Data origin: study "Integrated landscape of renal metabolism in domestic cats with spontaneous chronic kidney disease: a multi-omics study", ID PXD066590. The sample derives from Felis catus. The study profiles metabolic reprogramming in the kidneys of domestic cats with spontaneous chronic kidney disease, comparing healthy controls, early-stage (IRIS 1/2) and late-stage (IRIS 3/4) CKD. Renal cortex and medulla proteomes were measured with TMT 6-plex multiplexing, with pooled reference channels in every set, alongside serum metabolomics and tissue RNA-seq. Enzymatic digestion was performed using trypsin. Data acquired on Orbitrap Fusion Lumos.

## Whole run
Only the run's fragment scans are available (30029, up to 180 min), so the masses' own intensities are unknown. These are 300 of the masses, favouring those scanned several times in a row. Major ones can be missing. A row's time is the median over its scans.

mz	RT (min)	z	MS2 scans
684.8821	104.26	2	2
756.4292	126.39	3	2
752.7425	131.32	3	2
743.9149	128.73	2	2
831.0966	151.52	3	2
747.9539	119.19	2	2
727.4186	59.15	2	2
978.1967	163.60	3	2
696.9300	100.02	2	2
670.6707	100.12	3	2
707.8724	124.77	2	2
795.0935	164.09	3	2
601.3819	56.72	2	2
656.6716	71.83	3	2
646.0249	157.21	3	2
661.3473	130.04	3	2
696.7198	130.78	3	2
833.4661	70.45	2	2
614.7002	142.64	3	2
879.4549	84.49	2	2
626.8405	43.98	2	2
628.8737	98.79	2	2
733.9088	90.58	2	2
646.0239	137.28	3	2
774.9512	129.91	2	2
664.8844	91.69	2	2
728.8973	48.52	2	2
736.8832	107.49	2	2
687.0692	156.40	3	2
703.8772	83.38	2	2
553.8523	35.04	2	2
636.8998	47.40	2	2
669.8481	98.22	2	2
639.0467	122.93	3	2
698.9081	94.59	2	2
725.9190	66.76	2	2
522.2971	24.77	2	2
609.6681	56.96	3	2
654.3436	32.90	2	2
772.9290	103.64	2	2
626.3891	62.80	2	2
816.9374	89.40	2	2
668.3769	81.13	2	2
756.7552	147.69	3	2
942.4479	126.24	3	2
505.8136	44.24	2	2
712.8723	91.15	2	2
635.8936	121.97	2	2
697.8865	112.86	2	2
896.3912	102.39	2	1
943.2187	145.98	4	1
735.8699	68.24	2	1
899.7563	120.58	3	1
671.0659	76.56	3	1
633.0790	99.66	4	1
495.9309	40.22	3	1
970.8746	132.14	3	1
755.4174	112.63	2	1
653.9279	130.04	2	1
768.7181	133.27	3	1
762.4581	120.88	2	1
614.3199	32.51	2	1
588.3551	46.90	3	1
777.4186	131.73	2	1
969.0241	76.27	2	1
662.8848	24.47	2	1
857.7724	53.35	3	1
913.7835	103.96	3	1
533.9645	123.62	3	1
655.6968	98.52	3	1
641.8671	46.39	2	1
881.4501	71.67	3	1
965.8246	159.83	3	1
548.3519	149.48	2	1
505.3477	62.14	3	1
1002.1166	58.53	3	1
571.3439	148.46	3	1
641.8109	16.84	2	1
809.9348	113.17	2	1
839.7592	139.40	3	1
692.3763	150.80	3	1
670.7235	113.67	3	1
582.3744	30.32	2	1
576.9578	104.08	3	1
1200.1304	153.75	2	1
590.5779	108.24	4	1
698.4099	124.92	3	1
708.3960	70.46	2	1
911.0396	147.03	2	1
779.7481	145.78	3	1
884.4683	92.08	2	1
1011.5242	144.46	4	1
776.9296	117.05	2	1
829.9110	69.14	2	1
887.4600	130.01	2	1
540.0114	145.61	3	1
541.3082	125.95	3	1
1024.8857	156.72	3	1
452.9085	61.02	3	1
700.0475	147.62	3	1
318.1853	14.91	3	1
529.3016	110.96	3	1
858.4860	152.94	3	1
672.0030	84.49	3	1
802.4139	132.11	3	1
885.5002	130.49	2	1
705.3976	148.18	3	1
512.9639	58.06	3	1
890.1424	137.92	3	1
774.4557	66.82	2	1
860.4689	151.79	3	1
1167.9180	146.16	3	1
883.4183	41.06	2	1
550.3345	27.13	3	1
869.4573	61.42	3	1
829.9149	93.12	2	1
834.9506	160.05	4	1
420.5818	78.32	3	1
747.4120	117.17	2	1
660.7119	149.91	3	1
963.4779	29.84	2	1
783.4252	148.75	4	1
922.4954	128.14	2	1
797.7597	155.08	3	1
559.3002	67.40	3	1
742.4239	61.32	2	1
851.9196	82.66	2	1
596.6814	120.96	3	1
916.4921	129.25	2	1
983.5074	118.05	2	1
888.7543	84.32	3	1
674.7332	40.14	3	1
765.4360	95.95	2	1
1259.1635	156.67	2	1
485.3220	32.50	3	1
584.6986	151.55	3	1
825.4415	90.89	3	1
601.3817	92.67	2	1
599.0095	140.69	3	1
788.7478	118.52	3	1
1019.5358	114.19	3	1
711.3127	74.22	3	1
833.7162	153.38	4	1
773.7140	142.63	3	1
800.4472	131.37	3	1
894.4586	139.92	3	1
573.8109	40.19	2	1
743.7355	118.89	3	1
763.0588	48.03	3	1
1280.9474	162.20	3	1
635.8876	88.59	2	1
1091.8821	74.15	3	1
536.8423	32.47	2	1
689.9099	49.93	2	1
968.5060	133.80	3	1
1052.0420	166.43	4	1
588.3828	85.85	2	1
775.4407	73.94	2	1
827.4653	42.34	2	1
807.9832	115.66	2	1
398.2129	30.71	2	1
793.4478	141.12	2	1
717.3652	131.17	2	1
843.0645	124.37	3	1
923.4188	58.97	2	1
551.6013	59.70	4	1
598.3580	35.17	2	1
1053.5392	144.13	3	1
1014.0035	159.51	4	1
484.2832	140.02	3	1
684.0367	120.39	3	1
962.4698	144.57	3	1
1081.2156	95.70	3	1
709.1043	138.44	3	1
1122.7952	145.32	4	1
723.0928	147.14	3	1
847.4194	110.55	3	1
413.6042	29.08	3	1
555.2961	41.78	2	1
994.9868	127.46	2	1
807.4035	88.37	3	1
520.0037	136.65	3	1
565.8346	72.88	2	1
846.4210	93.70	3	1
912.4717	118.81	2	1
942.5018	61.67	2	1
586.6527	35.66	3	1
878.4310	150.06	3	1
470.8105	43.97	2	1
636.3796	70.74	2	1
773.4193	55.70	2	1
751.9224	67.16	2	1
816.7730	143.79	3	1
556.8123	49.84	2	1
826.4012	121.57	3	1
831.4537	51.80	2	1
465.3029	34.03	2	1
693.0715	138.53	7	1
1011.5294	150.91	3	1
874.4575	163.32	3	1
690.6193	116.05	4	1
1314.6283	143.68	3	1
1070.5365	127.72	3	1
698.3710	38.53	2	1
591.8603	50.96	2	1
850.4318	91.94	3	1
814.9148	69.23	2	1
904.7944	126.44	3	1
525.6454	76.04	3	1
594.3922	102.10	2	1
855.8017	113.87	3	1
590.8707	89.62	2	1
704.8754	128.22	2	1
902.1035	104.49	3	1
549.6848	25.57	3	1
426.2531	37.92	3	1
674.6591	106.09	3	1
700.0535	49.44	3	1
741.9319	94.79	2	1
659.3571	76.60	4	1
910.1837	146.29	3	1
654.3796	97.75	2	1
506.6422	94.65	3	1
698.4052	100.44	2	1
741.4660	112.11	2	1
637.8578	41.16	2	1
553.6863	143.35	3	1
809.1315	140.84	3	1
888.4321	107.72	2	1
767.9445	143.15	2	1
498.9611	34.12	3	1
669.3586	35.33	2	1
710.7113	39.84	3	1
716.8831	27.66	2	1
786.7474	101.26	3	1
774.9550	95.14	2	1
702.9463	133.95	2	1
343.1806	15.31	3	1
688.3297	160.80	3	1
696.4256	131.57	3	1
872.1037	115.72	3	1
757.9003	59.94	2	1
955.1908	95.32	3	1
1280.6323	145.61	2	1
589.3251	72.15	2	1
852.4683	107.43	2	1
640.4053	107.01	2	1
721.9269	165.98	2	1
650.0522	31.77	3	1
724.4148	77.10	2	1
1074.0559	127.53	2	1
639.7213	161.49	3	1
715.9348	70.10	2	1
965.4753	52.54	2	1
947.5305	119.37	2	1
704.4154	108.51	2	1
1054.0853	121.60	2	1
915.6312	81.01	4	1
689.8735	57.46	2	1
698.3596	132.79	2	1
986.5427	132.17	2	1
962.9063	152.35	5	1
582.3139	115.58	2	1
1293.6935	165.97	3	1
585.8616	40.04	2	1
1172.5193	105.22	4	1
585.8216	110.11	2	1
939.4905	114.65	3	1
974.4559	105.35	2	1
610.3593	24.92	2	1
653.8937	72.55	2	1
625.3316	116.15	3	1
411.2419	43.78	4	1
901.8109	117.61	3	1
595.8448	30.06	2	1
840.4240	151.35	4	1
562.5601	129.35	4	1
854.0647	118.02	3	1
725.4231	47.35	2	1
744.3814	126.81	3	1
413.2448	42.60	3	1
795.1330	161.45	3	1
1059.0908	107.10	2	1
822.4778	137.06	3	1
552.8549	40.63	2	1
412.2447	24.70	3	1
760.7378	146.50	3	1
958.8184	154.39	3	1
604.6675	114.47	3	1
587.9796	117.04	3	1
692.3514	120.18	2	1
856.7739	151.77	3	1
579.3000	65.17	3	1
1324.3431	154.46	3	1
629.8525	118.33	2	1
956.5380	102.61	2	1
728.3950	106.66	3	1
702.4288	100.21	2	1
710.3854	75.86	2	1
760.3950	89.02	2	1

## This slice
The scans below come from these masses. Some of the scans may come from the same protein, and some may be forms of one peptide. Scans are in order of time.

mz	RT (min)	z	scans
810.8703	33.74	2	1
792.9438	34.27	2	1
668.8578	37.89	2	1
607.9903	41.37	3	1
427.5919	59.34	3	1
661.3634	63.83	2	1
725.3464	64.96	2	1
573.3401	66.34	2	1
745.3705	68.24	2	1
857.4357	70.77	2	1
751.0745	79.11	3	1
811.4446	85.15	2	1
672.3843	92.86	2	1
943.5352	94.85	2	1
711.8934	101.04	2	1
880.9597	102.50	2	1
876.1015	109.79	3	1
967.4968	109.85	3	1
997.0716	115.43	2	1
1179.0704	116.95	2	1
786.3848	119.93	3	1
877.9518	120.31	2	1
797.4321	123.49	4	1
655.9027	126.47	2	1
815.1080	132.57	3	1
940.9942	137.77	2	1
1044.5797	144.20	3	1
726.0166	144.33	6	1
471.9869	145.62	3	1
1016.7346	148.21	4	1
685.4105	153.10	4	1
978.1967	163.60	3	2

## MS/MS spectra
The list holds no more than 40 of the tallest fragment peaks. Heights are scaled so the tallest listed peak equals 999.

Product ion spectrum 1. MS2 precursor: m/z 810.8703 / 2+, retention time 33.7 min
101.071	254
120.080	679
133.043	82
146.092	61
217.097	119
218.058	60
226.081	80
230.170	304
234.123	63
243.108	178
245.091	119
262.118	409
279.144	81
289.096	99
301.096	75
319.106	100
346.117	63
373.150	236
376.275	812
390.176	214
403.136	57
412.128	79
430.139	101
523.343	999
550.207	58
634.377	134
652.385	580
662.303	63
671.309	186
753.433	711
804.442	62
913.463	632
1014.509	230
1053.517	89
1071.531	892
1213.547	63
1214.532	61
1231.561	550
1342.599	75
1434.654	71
Marked peaks: {"y1 +K(tmt)": 376.28, "y2 +F": 523.34, "y3 +E": 652.39, "y4 +T": 753.43, "y5 +C(cam)": 913.46, "y6 +T": 1014.51, "y7 +G": 1071.53, "y8 +C(cam)": 1231.56, "b2 +FN": 262.12, "b3 +Q": 390.18, "b4 +C(cam)": 550.21, "y3-H2O": 634.38, "y7-H2O": 1053.52, "y8-H2O": 1213.55, "y8-NH3": 1214.53, "y9-NH3": 1342.60, "y9-H2O(2+)": 671.31, "b2-NH3": 245.09, "b3-NH3": 373.15, "a2": 234.12, "int. C(cam)G": 218.06, "int. NQ": 243.11, "int. QC(cam)": 289.10, "int. C(cam)GT-H2O": 301.10, "int. C(cam)GT": 319.11, "int. QC(cam)G": 346.12, "int. NQC(cam)": 403.14, "immonium Q": 101.07, "immonium F": 120.08, "immonium C(cam)": 133.04, "cleaved tag": 230.17}
Proposed sequence: FNQC(cam)GTC(cam)TEFK(tmt) (confidence 99%)

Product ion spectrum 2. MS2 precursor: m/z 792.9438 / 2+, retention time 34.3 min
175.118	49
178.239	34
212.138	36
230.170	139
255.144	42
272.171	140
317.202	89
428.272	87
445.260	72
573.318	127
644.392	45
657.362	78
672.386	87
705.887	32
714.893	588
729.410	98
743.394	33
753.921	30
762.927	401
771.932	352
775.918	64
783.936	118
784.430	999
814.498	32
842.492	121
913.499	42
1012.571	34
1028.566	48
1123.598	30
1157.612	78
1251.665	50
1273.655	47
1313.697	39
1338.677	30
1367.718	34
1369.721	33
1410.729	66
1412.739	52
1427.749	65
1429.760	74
Marked peaks: {"y1 +R": 175.12, "y2 +P": 272.17, "y3 +R": 428.27, "y5 +WE": 743.39, "y7 +GL": 913.50, "y8 +V": 1012.57, "b1 +(tmt)-S": 317.20, "b2 +Q": 445.26, "b3 +Q": 573.32, "b4 +V": 672.39, "b5 +G": 729.41, "b6 +L": 842.49, "b7 +W": 1028.57, "b8 +E": 1157.61, "b9(2+) +R": 657.36, "b10(2+) +P": 705.89, "y2-NH3": 255.14, "y9-NH3": 1123.60, "y10-NH3": 1251.67, "a4": 644.39, "a6": 814.50, "prec-H2O(2+)": 783.94, "prec-NH3(2+)": 784.43, "cleaved tag": 230.17}
Proposed sequence: (tmt)-SQQVGLWERPR (confidence 99%)

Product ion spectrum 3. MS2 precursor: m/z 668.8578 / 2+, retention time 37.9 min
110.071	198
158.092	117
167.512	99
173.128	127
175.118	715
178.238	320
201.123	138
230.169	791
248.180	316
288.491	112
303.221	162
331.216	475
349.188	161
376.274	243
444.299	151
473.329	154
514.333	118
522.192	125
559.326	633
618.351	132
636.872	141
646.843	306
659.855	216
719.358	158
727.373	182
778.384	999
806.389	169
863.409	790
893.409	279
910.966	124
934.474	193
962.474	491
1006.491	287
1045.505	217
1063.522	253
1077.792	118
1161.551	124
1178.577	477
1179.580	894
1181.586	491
Marked peaks: {"y1 +R": 175.12, "y6": 618.35, "y7 +C(cam)": 778.38, "y8 +D": 893.41, "y9 +L": 1006.49, "b1 +(tmt)-T": 331.22, "b2 +L": 444.30, "b3 +D": 559.33, "b4 +C(cam)": 719.36, "b5 +S": 806.39, "b6 +G": 863.41, "b7 +V": 962.47, "b8 +T": 1063.52, "y1-NH3": 158.09, "b8-H2O": 1045.51, "a1": 303.22, "prec-H2O(2+)": 659.86, "int. VT-CO": 173.13, "int. VT": 201.12, "cleaved tag": 230.17}
Proposed sequence: (tmt)-TLDC(cam)SGVTVR (confidence 99%)

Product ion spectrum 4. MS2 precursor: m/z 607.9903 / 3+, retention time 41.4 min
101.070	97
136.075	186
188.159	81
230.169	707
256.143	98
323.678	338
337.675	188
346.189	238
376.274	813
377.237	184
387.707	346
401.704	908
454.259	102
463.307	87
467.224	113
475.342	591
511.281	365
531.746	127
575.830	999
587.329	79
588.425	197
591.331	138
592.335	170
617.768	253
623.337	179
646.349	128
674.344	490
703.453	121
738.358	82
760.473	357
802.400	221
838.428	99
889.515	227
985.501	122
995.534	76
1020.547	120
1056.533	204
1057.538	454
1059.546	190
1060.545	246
Marked peaks: {"y1 +K(tmt)": 376.27, "y2 +V": 475.34, "y3 +L": 588.43, "y4 +D": 703.45, "y5 +G": 760.47, "y6 +E": 889.52, "y7 +M": 1020.55, "b2 +(tmt)-SH": 454.26, "b3 +G": 511.28, "b3(2+)": 256.14, "b4 +Y": 674.34, "b4(2+)": 337.68, "b5 +Q": 802.40, "b5(2+)": 401.70, "b6(2+) +M": 467.22, "b7(2+) +E": 531.75, "b9(2+) +GD": 617.77, "a4": 646.35, "immonium Q": 101.07, "immonium Y": 136.08, "cleaved tag": 230.17}
Proposed sequence: (tmt)-SHGYQMEGDLVK(tmt) (confidence 99%)

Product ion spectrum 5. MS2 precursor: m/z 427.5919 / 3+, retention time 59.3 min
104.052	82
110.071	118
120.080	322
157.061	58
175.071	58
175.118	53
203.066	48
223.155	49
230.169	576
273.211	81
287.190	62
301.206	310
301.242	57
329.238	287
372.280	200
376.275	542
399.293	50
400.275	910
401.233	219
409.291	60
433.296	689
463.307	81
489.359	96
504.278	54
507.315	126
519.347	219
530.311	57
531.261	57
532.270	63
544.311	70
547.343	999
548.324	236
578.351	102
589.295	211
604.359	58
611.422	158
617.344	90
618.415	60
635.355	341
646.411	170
Marked peaks: {"y1 +K(tmt)": 376.28, "y2 +G": 433.30, "y3 +D": 548.32, "y4 +S": 635.36, "b1 +(tmt)-A": 301.21, "b2 +V": 400.28, "b3 +F": 547.34, "b4 +V": 646.41, "y3-H2O": 530.31, "y4-H2O": 617.34, "a1": 273.21, "a2": 372.28, "a3": 519.35, "a4": 618.42, "int. SD-CO": 175.07, "int. SD": 203.07, "immonium F": 120.08, "cleaved tag": 230.17}
Proposed sequence: (tmt)-AVFVSDGK(tmt) (confidence 99%)

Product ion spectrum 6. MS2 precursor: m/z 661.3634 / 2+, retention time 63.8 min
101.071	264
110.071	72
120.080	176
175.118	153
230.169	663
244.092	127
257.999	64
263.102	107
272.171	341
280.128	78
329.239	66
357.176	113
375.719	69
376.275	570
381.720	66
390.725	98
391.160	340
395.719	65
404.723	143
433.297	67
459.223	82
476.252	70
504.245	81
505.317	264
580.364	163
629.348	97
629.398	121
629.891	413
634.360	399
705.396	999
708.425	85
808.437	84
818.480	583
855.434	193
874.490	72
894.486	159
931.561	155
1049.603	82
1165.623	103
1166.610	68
Marked peaks: {"y1 +K(tmt)": 376.28, "y2 +E": 505.32, "y3 +E": 634.36, "y4 +A": 705.40, "y5 +L": 818.48, "y6 +L": 931.56, "b2 +FD": 263.10, "b3 +Q": 391.16, "b4 +L": 504.25, "a4": 476.25, "int. DQ": 244.09, "int. DQL": 357.18, "immonium Q": 101.07, "immonium F": 120.08, "cleaved tag": 230.17}
Proposed sequence: FDQLLAEEK(tmt) (confidence 99%)

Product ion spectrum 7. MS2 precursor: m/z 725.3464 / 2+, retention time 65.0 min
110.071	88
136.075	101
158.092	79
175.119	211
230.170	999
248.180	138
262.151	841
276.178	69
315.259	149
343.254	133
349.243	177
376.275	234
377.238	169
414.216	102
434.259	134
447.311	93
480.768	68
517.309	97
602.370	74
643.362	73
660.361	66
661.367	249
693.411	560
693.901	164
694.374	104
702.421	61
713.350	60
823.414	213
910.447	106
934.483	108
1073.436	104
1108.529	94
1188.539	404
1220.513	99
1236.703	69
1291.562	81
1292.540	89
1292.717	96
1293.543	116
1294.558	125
Marked peaks: {"y1 +R": 175.12, "y2 +S": 262.15, "b1 +(tmt)-F": 377.24, "b2 +G": 434.26, "b4 +PY": 694.37, "b5 +E": 823.41, "b6 +S": 910.45, "b8 +YD": 1188.54, "y1-NH3": 158.09, "a1": 349.24, "immonium Y": 136.08, "cleaved tag": 230.17}
Proposed sequence: (tmt)-FGPYESYDSR (confidence 99%)

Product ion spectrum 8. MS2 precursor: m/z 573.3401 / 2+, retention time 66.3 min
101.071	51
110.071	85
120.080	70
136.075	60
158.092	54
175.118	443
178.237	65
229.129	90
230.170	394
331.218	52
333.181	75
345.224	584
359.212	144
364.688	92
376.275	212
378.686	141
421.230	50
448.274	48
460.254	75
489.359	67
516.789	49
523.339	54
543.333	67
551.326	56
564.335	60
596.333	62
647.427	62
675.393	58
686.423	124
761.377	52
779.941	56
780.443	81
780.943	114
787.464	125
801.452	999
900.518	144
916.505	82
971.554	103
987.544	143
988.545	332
Marked peaks: {"y1 +R": 175.12, "y3 +VA": 345.22, "y7": 787.46, "b1 +(tmt)-E": 359.21, "b2 +T": 460.25, "b4 +LI": 686.42, "b5 +D": 801.45, "b6 +V": 900.52, "b7 +A": 971.55, "y1-NH3": 158.09, "y2-NH3": 229.13, "a1": 331.22, "prec-H2O(2+)": 564.34, "cleaved tag": 230.17}
Proposed sequence: (tmt)-ETLIDVAR (confidence 99%)

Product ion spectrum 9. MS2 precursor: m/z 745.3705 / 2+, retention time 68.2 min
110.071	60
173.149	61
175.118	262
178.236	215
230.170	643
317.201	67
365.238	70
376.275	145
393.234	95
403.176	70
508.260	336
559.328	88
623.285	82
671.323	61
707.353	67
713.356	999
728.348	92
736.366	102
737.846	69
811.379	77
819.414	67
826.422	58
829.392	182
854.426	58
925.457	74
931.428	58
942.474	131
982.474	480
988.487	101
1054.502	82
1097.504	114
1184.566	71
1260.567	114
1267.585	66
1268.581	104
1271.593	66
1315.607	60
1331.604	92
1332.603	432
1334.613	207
Marked peaks: {"y1 +R": 175.12, "y7": 819.41, "y8 +Y": 982.47, "y9 +D": 1097.50, "b1 +(tmt)-Y": 393.23, "b2 +D": 508.26, "b3 +Y": 671.32, "b4 +G": 728.35, "b5 +T": 829.39, "b6 +L": 942.47, "b8 +QN": 1184.57, "b9 +M": 1315.61, "y3-NH3": 403.18, "b5-H2O": 811.38, "a1": 365.24, "prec-H2O(2+)": 736.37, "cleaved tag": 230.17}
Proposed sequence: (tmt)-YDYGTLQNMR (confidence 99%)

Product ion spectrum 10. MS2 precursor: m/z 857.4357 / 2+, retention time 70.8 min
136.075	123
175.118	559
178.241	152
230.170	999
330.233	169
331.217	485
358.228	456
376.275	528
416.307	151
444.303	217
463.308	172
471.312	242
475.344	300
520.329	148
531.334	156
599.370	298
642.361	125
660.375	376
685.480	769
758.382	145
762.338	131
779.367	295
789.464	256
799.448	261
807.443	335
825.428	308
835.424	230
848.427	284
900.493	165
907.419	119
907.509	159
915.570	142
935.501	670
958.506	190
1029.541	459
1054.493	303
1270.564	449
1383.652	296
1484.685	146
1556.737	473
Marked peaks: {"y1 +R": 175.12, "y6": 779.37, "y7 +Q": 907.42, "y8 +F": 1054.49, "y10 +SE": 1270.56, "y11 +I": 1383.65, "b1 +(tmt)-T": 331.22, "b2 +I": 444.30, "b3 +S": 531.33, "b4 +E": 660.38, "b5 +F": 807.44, "b6 +Q": 935.50, "y6-NH3": 762.34, "b4-H2O": 642.36, "a2": 416.31, "a6": 907.51, "prec-H2O(2+)": 848.43, "immonium Y": 136.08, "cleaved tag": 230.17}
Proposed sequence: (tmt)-TISEFQPTYQDR (confidence 99%)

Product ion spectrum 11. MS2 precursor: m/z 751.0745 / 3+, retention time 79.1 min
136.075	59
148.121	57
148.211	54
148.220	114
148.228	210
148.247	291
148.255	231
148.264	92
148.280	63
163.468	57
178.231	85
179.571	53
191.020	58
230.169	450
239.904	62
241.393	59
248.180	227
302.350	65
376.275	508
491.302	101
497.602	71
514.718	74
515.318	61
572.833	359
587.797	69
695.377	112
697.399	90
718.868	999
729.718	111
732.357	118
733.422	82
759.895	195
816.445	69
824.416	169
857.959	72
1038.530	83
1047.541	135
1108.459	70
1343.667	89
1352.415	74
Marked peaks: {"y1 +K(tmt)": 376.28, "y2 +D": 491.30, "y4 +EL": 733.42, "b5(2+)": 515.32, "b6(2+) +D": 572.83, "b8(2+) +MN": 695.38, "b9(2+) +E": 759.90, "b10(2+) +E": 824.42, "cleaved tag": 230.17}
Proposed sequence: (tmt)-K(tmt)EAELDMNEELDK(tmt) (confidence 99%)

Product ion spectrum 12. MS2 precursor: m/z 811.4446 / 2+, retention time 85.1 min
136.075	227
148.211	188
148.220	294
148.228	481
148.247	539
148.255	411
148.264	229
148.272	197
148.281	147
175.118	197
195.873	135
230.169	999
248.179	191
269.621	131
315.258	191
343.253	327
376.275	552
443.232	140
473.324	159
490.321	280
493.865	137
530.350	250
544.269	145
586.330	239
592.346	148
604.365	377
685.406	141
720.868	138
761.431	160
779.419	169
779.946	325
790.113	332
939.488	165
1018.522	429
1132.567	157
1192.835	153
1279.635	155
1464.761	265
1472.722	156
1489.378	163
Marked peaks: {"y1 +K(tmt)": 376.28, "y3 +SE": 592.35, "y7": 1018.52, "y8 +N": 1132.57, "y9 +F": 1279.64, "b1 +(tmt)-L": 343.25, "b2 +F": 490.32, "b3 +N": 604.37, "a1": 315.26, "cleaved tag": 230.17}
Proposed sequence: (tmt)-LFNPAEESEK(tmt) (confidence 99%)

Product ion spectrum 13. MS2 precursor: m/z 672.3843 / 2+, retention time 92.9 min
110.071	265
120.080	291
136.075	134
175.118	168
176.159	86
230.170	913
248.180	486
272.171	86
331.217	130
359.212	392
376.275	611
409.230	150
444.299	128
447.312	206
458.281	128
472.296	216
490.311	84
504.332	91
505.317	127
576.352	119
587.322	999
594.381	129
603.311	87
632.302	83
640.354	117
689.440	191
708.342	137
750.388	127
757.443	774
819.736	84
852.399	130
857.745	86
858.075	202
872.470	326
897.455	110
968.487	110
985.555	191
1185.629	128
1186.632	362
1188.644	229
Marked peaks: {"y1 +K(tmt)": 376.28, "y2 +A": 447.31, "y3 +F": 594.38, "y4 +Y": 757.44, "y5 +D": 872.47, "y6 +L": 985.56, "b1 +(tmt)-E": 359.21, "b2 +L": 472.30, "b3 +D": 587.32, "b4 +Y": 750.39, "b5 +F": 897.46, "b6 +A": 968.49, "a1": 331.22, "a2": 444.30, "immonium F": 120.08, "immonium Y": 136.08, "cleaved tag": 230.17}
Proposed sequence: (tmt)-ELDYFAK(tmt) (confidence 45%); or (tmt)-ELYDFAK(tmt) (confidence 25%)

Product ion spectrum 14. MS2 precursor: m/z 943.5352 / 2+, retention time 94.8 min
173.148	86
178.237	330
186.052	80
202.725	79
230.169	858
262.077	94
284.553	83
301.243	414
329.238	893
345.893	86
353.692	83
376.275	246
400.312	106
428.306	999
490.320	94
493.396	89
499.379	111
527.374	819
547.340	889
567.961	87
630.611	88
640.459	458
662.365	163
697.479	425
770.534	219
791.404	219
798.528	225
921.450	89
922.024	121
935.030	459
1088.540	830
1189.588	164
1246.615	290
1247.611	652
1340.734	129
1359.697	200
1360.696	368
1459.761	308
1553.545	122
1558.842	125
Marked peaks: {"y1 +K(tmt)": 376.28, "y3 +GG": 490.32, "y4 +G": 547.34, "y5 +D": 662.37, "y6 +E": 791.40, "y9 +PAE": 1088.54, "y10 +T": 1189.59, "y11 +G": 1246.62, "y12 +L": 1359.70, "b1 +(tmt)-V": 329.24, "b2 +V": 428.31, "b3 +V": 527.37, "b4 +L": 640.46, "b5 +G": 697.48, "b6 +T": 798.53, "a1": 301.24, "a2": 400.31, "a3": 499.38, "a6": 770.53, "cleaved tag": 230.17}
Proposed sequence: (tmt)-VVVLGTPAEEDGGGK(tmt) (confidence 99%)

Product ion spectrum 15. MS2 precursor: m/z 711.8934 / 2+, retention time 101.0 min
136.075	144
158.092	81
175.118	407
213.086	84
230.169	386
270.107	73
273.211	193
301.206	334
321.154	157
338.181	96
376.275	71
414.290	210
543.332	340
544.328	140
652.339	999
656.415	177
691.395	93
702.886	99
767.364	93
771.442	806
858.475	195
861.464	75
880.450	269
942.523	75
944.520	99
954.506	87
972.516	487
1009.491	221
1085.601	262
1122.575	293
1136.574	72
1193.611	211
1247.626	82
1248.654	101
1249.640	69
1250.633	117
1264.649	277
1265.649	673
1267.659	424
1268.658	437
Marked peaks: {"y1 +R": 175.12, "y2 +Y": 338.18, "y5 +SNL": 652.34, "y6 +D": 767.36, "y7 +L": 880.45, "y8 +E": 1009.49, "y9 +L": 1122.58, "b1 +(tmt)-A": 301.21, "b2 +L": 414.29, "b3 +E": 543.33, "b4 +L": 656.42, "b5 +D": 771.44, "b6 +S": 858.48, "b7 +N": 972.52, "b8 +L": 1085.60, "b9 +Y": 1248.65, "y1-NH3": 158.09, "y2-NH3": 321.15, "b7-H2O": 954.51, "a1": 273.21, "a7": 944.52, "prec-H2O(2+)": 702.89, "immonium Y": 136.08, "cleaved tag": 230.17}
Proposed sequence: (tmt)-ALELDSNLYR (confidence 99%)

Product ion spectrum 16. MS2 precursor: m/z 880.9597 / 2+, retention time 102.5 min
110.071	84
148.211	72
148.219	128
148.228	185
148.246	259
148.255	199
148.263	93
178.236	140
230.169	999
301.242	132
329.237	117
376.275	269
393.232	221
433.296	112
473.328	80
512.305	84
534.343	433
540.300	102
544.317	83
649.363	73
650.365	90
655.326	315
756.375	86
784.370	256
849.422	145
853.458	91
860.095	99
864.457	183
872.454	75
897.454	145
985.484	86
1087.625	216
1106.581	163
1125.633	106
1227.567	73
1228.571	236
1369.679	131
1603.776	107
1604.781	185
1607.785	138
Marked peaks: {"y1 +K(tmt)": 376.28, "y2 +G": 433.30, "y3 +T": 534.34, "y6 +SQD": 864.46, "y8 +EI": 1106.58, "b1 +(tmt)-Y": 393.23, "b2 +F": 540.30, "b3 +D": 655.33, "b4 +E": 784.37, "b5 +I": 897.45, "b8 +SQD": 1227.57, "a2": 512.31, "a4": 756.38, "cleaved tag": 230.17}
Proposed sequence: (tmt)-YFDEISQDTGK(tmt) (confidence 99%)

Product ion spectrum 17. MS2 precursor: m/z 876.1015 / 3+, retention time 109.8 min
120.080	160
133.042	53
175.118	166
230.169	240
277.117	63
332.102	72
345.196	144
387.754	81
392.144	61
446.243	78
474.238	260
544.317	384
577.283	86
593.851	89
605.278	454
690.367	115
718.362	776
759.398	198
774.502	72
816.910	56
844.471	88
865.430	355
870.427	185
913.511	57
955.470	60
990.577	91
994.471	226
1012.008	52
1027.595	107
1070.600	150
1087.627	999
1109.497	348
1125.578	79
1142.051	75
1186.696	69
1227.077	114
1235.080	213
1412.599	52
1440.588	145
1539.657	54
Marked peaks: {"y1 +R": 175.12, "y4 +IK(tmt)E": 774.50, "y4(2+)": 387.75, "y6 +SE": 990.58, "y7 +P": 1087.63, "y7(2+)": 544.32, "y8 +V": 1186.70, "y8(2+)": 593.85, "y11(2+) +C(cam)GN": 759.40, "y12(2+) +D": 816.91, "b1 +(tmt)-D": 345.20, "b2 +E": 474.24, "b3 +M": 605.28, "b4 +I": 718.36, "b5 +F": 865.43, "b6 +E": 994.47, "b7 +D": 1109.50, "b10 +C(cam)GN": 1440.59, "b11 +V": 1539.66, "y7-NH3": 1070.60, "a2": 446.24, "a3": 577.28, "a4": 690.37, "a10": 1412.60, "prec-NH3(3+)": 870.43, "int. FE": 277.12, "int. C(cam)GN": 332.10, "int. FED": 392.14, "int. PSEIK(tmt)E": 913.51, "immonium F": 120.08, "immonium C(cam)": 133.04, "cleaved tag": 230.17}
Proposed sequence: (tmt)-DEMIFEDC(cam)GNVPSEIK(tmt)ER (confidence 99%)

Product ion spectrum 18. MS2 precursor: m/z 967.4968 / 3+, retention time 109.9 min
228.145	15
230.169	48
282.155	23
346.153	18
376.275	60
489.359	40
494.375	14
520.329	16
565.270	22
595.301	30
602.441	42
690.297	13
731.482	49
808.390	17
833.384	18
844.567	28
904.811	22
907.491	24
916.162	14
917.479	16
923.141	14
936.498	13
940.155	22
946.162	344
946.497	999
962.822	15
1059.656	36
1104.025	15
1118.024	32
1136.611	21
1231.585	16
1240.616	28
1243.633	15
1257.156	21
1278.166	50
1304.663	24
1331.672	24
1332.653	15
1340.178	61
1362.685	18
Marked peaks: {"y1 +K(tmt)": 376.28, "y2 +L": 489.36, "y3 +L": 602.44, "y4 +E": 731.48, "y5 +L": 844.57, "y7 +SQ": 1059.66, "y19(2+)": 1136.61, "y22(2+) +PGE": 1278.17, "b2 +(ac)-M(ox)R": 346.15, "y16-H2O(2+)": 936.50, "b2-CH4SO": 282.16, "b5-CH4SO": 565.27, "prec-CH4SO(3+)": 946.16, "cleaved tag": 230.17, "prec-CH4SO(3+) isotope": 946.50}
Proposed sequence: (ac)-M(ox)RPGEERPLEGGAC(cam)SGVSQLELLK(tmt) (confidence 90%)

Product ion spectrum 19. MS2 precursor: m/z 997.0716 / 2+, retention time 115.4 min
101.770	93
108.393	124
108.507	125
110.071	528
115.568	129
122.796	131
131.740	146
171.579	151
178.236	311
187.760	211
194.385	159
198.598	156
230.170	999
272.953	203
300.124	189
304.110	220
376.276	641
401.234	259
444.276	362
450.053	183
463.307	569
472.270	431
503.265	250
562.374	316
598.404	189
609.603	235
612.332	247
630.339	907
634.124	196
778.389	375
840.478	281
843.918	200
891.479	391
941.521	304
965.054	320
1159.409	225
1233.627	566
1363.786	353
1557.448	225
Marked peaks: {"y1 +K(tmt)": 376.28, "y2 +S": 463.31, "y3 +V": 562.37, "y10": 1363.79, "b2 +(tmt)-GN": 401.23, "b3 +A": 472.27, "b5 +AS": 630.34, "b7 +PL": 840.48, "b8 +T": 941.52, "b10 +YE": 1233.63, "b5-H2O": 612.33, "a3": 444.28, "cleaved tag": 230.17}
Proposed sequence: (tmt)-GNAASPLTYEVVVSK(tmt) (confidence 99%)

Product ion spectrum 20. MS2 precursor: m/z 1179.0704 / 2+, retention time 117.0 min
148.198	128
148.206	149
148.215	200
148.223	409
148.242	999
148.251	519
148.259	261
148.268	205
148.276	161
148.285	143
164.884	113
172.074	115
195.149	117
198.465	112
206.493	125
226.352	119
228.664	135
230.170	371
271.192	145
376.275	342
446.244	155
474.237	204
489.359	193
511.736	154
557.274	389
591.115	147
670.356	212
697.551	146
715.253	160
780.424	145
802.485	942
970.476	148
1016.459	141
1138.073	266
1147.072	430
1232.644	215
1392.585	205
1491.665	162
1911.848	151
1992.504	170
Marked peaks: {"y1 +K(tmt)": 376.28, "y2 +I": 489.36, "y5 +PSE": 802.49, "y9": 1232.64, "b2 +(tmt)-DE": 474.24, "b3-CH4SO": 557.27, "b4-CH4SO": 670.36, "b10-CH4SO": 1392.59, "b11-CH4SO": 1491.67, "a2": 446.24, "prec-CH4SO(2+)": 1147.07, "cleaved tag": 230.17}
Proposed sequence: (tmt)-DEM(ox)IFEDC(cam)GNVPSEIK(tmt) (confidence 90%)

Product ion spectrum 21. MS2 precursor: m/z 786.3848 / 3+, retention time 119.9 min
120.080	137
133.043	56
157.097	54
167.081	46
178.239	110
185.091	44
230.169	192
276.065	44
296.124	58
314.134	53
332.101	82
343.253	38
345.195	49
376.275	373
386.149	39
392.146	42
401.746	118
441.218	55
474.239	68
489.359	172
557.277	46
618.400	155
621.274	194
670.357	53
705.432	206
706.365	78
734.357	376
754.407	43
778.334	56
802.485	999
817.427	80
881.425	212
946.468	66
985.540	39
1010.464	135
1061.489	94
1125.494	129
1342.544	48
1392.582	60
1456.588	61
Same neutral mass as scan 20, at another charge, but 3 min later. The peaks in common include that scan's b2, y1, y2 and y5.
Marked peaks: {"y1 +K(tmt)": 376.28, "y2 +I": 489.36, "y3 +E": 618.40, "y4 +S": 705.43, "y5 +P": 802.49, "y5(2+)": 401.75, "b1 +(tmt)-D": 345.20, "b2 +E": 474.24, "b3 +M(ox)": 621.27, "b4 +I": 734.36, "b5 +F": 881.43, "b6 +E": 1010.46, "b7 +D": 1125.49, "b9 +C(cam)G": 1342.54, "b10 +N": 1456.59, "b3-CH4SO": 557.28, "b4-CH4SO": 670.36, "b5-CH4SO": 817.43, "b6-CH4SO": 946.47, "b7-CH4SO": 1061.49, "b10-CH4SO": 1392.58, "a4": 706.37, "int. PS-CO": 157.10, "int. PS-H2O": 167.08, "int. PS": 185.09, "int. DC(cam)": 276.07, "int. PSE-H2O": 296.12, "int. PSE": 314.13, "int. C(cam)GN": 332.10, "int. FED": 392.15, "immonium F": 120.08, "immonium C(cam)": 133.04, "cleaved tag": 230.17}
Proposed sequence: (tmt)-DEM(ox)IFEDC(cam)GNVPSEIK(tmt) (confidence 99%)

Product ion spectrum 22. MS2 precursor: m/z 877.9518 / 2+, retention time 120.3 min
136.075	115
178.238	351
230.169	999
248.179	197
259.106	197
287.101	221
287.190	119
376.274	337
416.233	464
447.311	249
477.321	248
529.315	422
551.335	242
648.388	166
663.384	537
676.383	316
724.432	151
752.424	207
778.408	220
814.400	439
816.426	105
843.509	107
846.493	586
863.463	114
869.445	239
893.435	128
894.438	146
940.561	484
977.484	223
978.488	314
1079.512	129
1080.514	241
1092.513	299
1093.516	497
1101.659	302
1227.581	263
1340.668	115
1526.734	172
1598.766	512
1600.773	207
Marked peaks: {"y1 +K(tmt)": 376.27, "y2 +T": 477.32, "y4 +GE": 663.38, "y5 +D": 778.41, "y6 +D": 893.44, "y7 +W": 1079.51, "b1 +(tmt)-G": 287.19, "b2 +E": 416.23, "b3 +L": 529.32, "b4 +F": 676.38, "b6 +WD": 977.48, "b7 +D": 1092.51, "a4": 648.39, "prec-NH3(2+)": 869.45, "cleaved tag": 230.17, "y6 isotope": 894.44}
Proposed sequence: (tmt)-GELFWDDGETK(tmt) (confidence 99%)

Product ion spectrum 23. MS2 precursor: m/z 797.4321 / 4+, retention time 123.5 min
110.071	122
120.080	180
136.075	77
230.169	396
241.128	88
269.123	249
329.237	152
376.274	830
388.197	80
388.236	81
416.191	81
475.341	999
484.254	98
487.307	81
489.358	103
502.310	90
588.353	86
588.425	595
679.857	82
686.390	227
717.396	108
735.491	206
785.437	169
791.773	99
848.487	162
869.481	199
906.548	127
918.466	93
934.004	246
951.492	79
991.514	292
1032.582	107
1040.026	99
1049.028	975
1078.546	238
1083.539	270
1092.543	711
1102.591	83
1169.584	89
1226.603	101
Marked peaks: {"y1 +K(tmt)": 376.27, "y2 +V": 475.34, "y3 +L": 588.43, "y4 +F": 735.49, "y6 +GN": 906.55, "y7(2+) +P": 502.31, "b1 +(tmt)-V": 329.24, "b3 +SA": 487.31, "b4 +T": 588.35, "b5 +E": 717.40, "b7 +NS": 918.47, "b9 +LA": 1102.59, "b11(2+) +IR": 686.39, "b13(2+) +PT": 785.44, "b15(2+) +PA": 869.48, "b16(2+) +E": 934.00, "b17(2+) +D": 991.51, "b18(2+) +D": 1049.03, "b19(2+) +S": 1092.54, "b21(2+) +PG": 1169.58, "b22(2+) +N": 1226.60, "b18-H2O(2+)": 1040.03, "b19-H2O(2+)": 1083.54, "int. PGN": 269.12, "int. PGNF": 416.19, "immonium F": 120.08, "cleaved tag": 230.17}
Proposed sequence: (tmt)-VSATENSLAIRPTPAEDDSPGNFLVK(tmt) (confidence 99%)

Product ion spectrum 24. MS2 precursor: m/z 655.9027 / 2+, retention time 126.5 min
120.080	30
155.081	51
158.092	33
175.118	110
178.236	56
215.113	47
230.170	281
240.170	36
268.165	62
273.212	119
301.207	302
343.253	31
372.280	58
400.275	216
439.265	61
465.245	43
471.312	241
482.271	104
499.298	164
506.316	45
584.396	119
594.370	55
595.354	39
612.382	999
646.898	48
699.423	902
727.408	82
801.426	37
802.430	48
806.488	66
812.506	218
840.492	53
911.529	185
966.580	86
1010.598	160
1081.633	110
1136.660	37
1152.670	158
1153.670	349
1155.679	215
Marked peaks: {"y1 +R": 175.12, "y5": 499.30, "y6 +L": 612.38, "y7 +D": 727.41, "y8 +I": 840.49, "y9 +A": 911.53, "y10 +V": 1010.60, "b1 +(tmt)-A": 301.21, "b2 +V": 400.28, "b3 +A": 471.31, "b4 +I": 584.40, "b5 +D": 699.42, "b6 +L": 812.51, "b8 +PG": 966.58, "y1-NH3": 158.09, "y2-NH3": 215.11, "y5-NH3": 482.27, "y6-NH3": 595.35, "a1": 273.21, "a2": 372.28, "prec-H2O(2+)": 646.90, "int. PG": 155.08, "int. LPG": 268.17, "cleaved tag": 230.17}
Proposed sequence: (tmt)-AVAIDLPGLGR (confidence 99%)

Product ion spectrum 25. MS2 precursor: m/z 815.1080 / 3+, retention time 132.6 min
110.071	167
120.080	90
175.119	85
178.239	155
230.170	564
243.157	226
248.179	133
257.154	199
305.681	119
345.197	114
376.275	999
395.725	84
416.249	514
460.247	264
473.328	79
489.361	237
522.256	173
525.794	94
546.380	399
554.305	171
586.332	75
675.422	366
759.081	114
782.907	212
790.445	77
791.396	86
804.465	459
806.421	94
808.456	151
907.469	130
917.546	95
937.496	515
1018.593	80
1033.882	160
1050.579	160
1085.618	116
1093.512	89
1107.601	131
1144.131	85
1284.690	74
Marked peaks: {"y1 +K(tmt)": 376.28, "y2 +I": 489.36, "y3 +G": 546.38, "y4 +E": 675.42, "y5 +E": 804.47, "y6 +L": 917.55, "y7 +T": 1018.59, "b1 +(tmt)-W": 416.25, "b5": 808.46, "b6 +E": 937.50, "b7 +L": 1050.58, "b8 +G": 1107.60, "b5-H2O": 790.45, "int. PPPTE": 522.26, "cleaved tag": 230.17}
Proposed sequence: (tmt)-WPPPTELGSSGSTLEEGIK(tmt) (confidence 99%)

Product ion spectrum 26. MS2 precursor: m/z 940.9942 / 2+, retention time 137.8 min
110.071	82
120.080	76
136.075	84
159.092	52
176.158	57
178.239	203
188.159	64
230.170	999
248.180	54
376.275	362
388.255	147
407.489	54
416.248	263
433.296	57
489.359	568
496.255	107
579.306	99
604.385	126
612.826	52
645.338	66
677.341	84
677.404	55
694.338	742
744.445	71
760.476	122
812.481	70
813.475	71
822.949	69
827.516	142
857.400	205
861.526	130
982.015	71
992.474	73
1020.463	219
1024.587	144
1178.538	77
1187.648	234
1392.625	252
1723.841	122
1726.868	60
Marked peaks: {"y1 +K(tmt)": 376.28, "y2 +I": 489.36, "y3 +D": 604.39, "y5 +GV": 760.48, "y6 +T": 861.53, "y7 +Y": 1024.59, "y8 +Y": 1187.65, "b1 +(tmt)-W": 416.25, "b2 +Y": 579.31, "b3 +D": 694.34, "b4 +Y": 857.40, "b5 +Y": 1020.46, "b7 +TG": 1178.54, "b9 +VD": 1392.63, "a1": 388.26, "a5": 992.47, "immonium Y": 136.08, "immonium W": 159.09, "cleaved tag": 230.17}
Proposed sequence: (tmt)-WYDYYTGVDIK(tmt) (confidence 99%)

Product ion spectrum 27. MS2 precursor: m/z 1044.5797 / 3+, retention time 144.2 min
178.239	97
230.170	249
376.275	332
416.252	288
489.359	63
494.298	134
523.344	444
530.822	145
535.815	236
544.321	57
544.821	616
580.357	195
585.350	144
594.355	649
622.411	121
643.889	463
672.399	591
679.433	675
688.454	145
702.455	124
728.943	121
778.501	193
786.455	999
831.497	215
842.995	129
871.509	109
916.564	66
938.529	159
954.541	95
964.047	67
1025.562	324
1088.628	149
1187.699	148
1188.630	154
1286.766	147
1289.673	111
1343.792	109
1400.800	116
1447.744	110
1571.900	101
Marked peaks: {"y1 +K(tmt)": 376.28, "y2 +F": 523.34, "y3 +V": 622.41, "y4 +G": 679.43, "y5 +V": 778.50, "y6 +C(cam)": 938.53, "y7 +S": 1025.56, "y8 +Y": 1188.63, "y9 +T": 1289.67, "y11 +GT": 1447.74, "b3 +(tmt)-K(tmt)ED": 831.50, "b3(2+)": 416.25, "b5(2+) +VG": 494.30, "b6 +T": 1088.63, "b6(2+)": 544.82, "b7 +V": 1187.70, "b7(2+)": 594.36, "b8 +V": 1286.77, "b8(2+)": 643.89, "b9 +G": 1343.79, "b9(2+)": 672.40, "b10(2+) +I": 728.94, "b11 +D": 1571.90, "b11(2+)": 786.46, "b12(2+) +L": 843.00, "b13(2+) +G": 871.51, "b6-H2O(2+)": 535.82, "b7-H2O(2+)": 585.35, "b15-NH3(2+)": 964.05, "cleaved tag": 230.17}
Proposed sequence: (tmt)-K(tmt)EDVGTVVGIDLGTTYSC(cam)VGVFK(tmt) (confidence 99%)

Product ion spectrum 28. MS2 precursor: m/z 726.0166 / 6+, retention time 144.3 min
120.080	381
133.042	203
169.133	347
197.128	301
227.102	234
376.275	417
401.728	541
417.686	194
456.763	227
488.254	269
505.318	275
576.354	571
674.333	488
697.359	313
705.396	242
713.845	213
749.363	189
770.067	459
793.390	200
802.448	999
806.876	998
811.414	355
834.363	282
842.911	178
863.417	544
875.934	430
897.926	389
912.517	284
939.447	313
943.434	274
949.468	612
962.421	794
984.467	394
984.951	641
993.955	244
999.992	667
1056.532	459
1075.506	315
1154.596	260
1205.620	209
Marked peaks: {"y5": 912.52, "y5(2+)": 456.76, "y9(2+)": 697.36, "y11(2+) +EV": 811.41, "y12(2+) +E": 875.93, "y13(2+) +F": 949.47, "y14(2+) +T": 999.99, "y15(2+) +L": 1056.53, "y17(2+) +PV": 1154.60, "y17(3+)": 770.07, "b2 +(tmt)-EE": 488.25, "b3 +W": 674.33, "b4 +C(cam)": 834.36, "b5 +Q": 962.42, "b6 +I": 1075.51, "int. PV-CO": 169.13, "int. PV": 197.13, "immonium F": 120.08, "immonium C(cam)": 133.04}
Proposed sequence: (tmt)-EEWC(cam)QIFDGTDAC(cam)VTPVLTFEEVTQHDHNK(tmt)ER selected as M+2 (confidence 90%)

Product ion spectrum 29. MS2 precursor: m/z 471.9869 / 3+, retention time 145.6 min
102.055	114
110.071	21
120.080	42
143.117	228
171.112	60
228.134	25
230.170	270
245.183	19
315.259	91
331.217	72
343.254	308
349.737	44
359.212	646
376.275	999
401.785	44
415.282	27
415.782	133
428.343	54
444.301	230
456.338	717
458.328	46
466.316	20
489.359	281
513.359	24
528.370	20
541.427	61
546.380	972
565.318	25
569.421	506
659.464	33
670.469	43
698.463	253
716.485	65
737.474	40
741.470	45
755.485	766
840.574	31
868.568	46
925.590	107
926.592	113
Marked peaks: {"y1 +K(tmt)": 376.28, "y2 +L": 489.36, "y2(2+)": 245.18, "y3 +G": 546.38, "y4 +L": 659.46, "y5 +G": 716.49, "b1 +(tmt)-L": 343.25, "b2 +L": 456.34, "b3 +I": 569.42, "b4 +E": 698.46, "b5 +G": 755.49, "b6 +L": 868.57, "b7 +G": 925.59, "y3-H2O": 528.37, "b5-H2O": 737.47, "a1": 315.26, "a2": 428.34, "a3": 541.43, "a4": 670.47, "a6": 840.57, "int. GL-CO": 143.12, "int. GL": 171.11, "int. GLG": 228.13, "immonium E": 102.06, "cleaved tag": 230.17, "b7 isotope": 926.59}
Proposed sequence: (tmt)-LLIEGLGLK(tmt) (confidence 99%)

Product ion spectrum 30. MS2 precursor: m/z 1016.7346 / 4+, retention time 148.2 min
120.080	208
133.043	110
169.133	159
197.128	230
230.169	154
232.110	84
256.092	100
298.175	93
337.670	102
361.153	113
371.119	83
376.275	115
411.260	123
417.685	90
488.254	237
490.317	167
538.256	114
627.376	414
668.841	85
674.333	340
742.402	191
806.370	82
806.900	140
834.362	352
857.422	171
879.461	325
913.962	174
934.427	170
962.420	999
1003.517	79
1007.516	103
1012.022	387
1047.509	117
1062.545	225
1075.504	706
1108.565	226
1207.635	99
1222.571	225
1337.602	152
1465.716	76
Marked peaks: {"y1 +K(tmt)": 376.28, "y2 +N": 490.32, "y3 +H": 627.38, "y4 +D": 742.40, "y5 +H": 879.46, "y6 +Q": 1007.52, "y7 +T": 1108.57, "y8 +V": 1207.64, "y9(2+) +E": 668.84, "y10 +E": 1465.72, "y11(2+) +F": 806.90, "y12(2+) +T": 857.42, "y13(2+) +L": 913.96, "y15(2+) +PV": 1012.02, "y16(2+) +T": 1062.55, "b2 +(tmt)-EE": 488.25, "b3 +W": 674.33, "b4 +C(cam)": 834.36, "b5 +Q": 962.42, "b6 +I": 1075.50, "b7 +F": 1222.57, "b8 +D": 1337.60, "y15-NH3(2+)": 1003.52, "a4": 806.37, "a5": 934.43, "a6": 1047.51, "int. PV-CO": 169.13, "int. PV": 197.13, "int. VTP": 298.18, "int. C(cam)VT": 361.15, "int. TPVL": 411.26, "immonium F": 120.08, "immonium C(cam)": 133.04, "cleaved tag": 230.17}
Proposed sequence: (tmt)-EEWC(cam)QIFDGTDAC(cam)VTPVLTFEEVTQHDHNK(tmt) (confidence 99%)

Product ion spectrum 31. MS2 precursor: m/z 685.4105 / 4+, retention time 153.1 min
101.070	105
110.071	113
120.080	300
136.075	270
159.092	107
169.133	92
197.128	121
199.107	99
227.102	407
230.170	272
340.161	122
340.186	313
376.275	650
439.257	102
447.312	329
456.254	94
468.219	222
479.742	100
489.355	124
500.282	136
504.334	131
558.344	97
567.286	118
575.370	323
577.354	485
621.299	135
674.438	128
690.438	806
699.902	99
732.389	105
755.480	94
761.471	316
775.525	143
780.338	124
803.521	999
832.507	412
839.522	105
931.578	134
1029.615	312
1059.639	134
Marked peaks: {"y1 +K(tmt)": 376.28, "y2 +A": 447.31, "y3 +Q": 575.37, "y4 +V": 674.44, "y5 +S": 761.47, "y6 +A": 832.51, "y7 +V": 931.58, "y8 +Q": 1059.64, "y11(2+) +PNQ": 699.90, "b3 +(tmt)-TFV": 577.35, "b4 +I": 690.44, "b5 +I": 803.52, "b7 +PE": 1029.62, "y3-NH3": 558.34, "a5": 775.53, "int. VP-CO": 169.13, "int. VP": 197.13, "int. PE-CO": 199.11, "int. PE": 227.10, "int. PNQ": 340.16, "int. IPE": 340.19, "int. PELV": 439.26, "int. PNQQ": 468.22, "int. PNQQV": 567.29, "immonium Q": 101.07, "immonium F": 120.08, "cleaved tag": 230.17}
Proposed sequence: (tmt)-TFVIIPELVVPNQQVASVQAK(tmt) (confidence 99%)

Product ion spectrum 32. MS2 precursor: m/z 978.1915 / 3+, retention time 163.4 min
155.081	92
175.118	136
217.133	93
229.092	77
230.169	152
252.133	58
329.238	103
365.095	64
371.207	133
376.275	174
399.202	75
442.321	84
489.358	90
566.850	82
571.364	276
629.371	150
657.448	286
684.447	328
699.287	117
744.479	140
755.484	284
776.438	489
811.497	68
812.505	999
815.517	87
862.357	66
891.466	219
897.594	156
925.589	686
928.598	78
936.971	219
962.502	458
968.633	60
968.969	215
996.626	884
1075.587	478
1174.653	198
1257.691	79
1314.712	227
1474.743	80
Marked peaks: {"y1 +R": 175.12, "y6": 629.37, "y7 +F": 776.44, "y8 +D": 891.47, "y9 +A": 962.50, "y10 +L": 1075.59, "y11 +V": 1174.65, "y18(2+)": 968.97, "b1 +(tmt)-V": 329.24, "b2 +L": 442.32, "b3 +E": 571.36, "b4 +L": 684.45, "b5 +A": 755.48, "b6 +G": 812.51, "b7 +L": 925.59, "b8 +A": 996.63, "y12-CH4SO": 1257.69, "y13-CH4SO": 1314.71, "y14-CH4SO": 1474.74, "y18-CH4SO(2+)": 936.97, "a7": 897.59, "a8": 968.63, "int. PG": 155.08, "int. PGP": 252.13, "int. C(cam)GM(ox)": 365.10, "int. PGPF": 399.20, "cleaved tag": 230.17}
Proposed sequence: (tmt)-VLELAGLAPGPFC(cam)GM(ox)VLADFGAQVVR (confidence 98%)

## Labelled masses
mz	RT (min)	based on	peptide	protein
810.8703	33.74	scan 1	FNQC(cam)GTC(cam)TEFK(tmt)	CTSZ
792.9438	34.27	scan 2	(tmt)-SQQVGLWERPR	SLC45A2
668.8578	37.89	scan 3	(tmt)-TLDC(cam)SGVTVR	NAPRT
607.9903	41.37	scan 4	(tmt)-SHGYQMEGDLVK(tmt)	MGAM
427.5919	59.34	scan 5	(tmt)-AVFVSDGK(tmt)	CORO1A
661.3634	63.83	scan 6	FDQLLAEEK(tmt)	MYH9
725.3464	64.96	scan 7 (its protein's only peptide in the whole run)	(tmt)-FGPYESYDSR	ZNF326 (rests on one peptide)
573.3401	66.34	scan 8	(tmt)-ETLIDVAR	CCT6A
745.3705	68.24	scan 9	(tmt)-YDYGTLQNMR	MGAM
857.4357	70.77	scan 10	(tmt)-TISEFQPTYQDR	ATP1B1
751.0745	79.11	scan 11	(tmt)-K(tmt)EAELDMNEELDK(tmt)	PAFAH1B1
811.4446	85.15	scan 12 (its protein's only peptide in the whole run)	(tmt)-LFNPAEESEK(tmt)	CMC2 (rests on one peptide)
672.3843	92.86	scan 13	(tmt)-ELDYFAK(tmt) (only a guess)	-
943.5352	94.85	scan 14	(tmt)-VVVLGTPAEEDGGGK(tmt)	PM20D2
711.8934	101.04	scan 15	(tmt)-ALELDSNLYR	MYH9
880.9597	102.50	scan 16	(tmt)-YFDEISQDTGK(tmt)	ETF1
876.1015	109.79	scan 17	(tmt)-DEMIFEDC(cam)GNVPSEIK(tmt)ER	ATP1B1
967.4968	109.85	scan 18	(ac)-M(ox)RPGEERPLEGGAC(cam)SGVSQLELLK(tmt)	PM20D2
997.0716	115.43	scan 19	(tmt)-GNAASPLTYEVVVSK(tmt)	MGAM
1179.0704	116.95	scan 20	(tmt)-DEM(ox)IFEDC(cam)GNVPSEIK(tmt)	ATP1B1
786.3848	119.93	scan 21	(tmt)-DEM(ox)IFEDC(cam)GNVPSEIK(tmt)	ATP1B1
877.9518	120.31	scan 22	(tmt)-GELFWDDGETK(tmt)	MGAM
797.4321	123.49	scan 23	(tmt)-VSATENSLAIRPTPAEDDSPGNFLVK(tmt)	a variant or close relative of LIMA1
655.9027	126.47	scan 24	(tmt)-AVAIDLPGLGR	ABHD14B
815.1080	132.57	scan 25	(tmt)-WPPPTELGSSGSTLEEGIK(tmt)	LIMA1
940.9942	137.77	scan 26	(tmt)-WYDYYTGVDIK(tmt)	MGAM
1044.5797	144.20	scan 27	(tmt)-K(tmt)EDVGTVVGIDLGTTYSC(cam)VGVFK(tmt)	HSPA5
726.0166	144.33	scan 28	(tmt)-EEWC(cam)QIFDGTDAC(cam)VTPVLTFEEVTQHDHNK(tmt)ER selected as M+2	SLC45A2
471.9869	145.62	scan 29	(tmt)-LLIEGLGLK(tmt)	SLC45A2
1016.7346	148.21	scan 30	(tmt)-EEWC(cam)QIFDGTDAC(cam)VTPVLTFEEVTQHDHNK(tmt)	SLC45A2
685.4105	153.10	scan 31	(tmt)-TFVIIPELVVPNQQVASVQAK(tmt)	CDHR2
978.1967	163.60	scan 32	(tmt)-VLELAGLAPGPFC(cam)GM(ox)VLADFGAQVVR	SLC45A2

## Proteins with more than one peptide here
- Scans 2, 28, 29, 30 and 32: 5 peptides of Alpha-methylacyl-CoA racemase (SLC45A2, A0ABI7Y157). These scans cover residues 8-33, 198-208, 243-251 and 281-312 of its 362 residues.
- Scans 4, 9, 19, 22 and 26: 5 peptides of P-type domain-containing protein (MGAM, A0ABI7Z024). These scans cover residues 100-111, 172-186, 350-359, 817-827 and 1647-1657 of its 1824 residues.
- Scans 6 and 15: 2 peptides of Myosin-9 (MYH9, A0ABI7YXZ1). These scans cover residues 767-776 and 1467-1475 of its 1981 residues.
- Scans 10, 17, 20 and 21: 3 peptides of Sodium/potassium-transporting ATPase subunit beta (ATP1B1, A0ABI7W9M3). These scans cover residues 60-71 and 119-136 of its 303 residues.
- Scans 14 and 18: 2 peptides of Xaa-Arg dipeptidase (PM20D2, A0ABI7XM68). These scans cover residues 1-24 and 153-167 of its 433 residues.
- Scans 23 and 25: 2 peptides of LIM zinc-binding domain-containing protein (LIMA1, A0ABI8ABU0) or of its close relatives.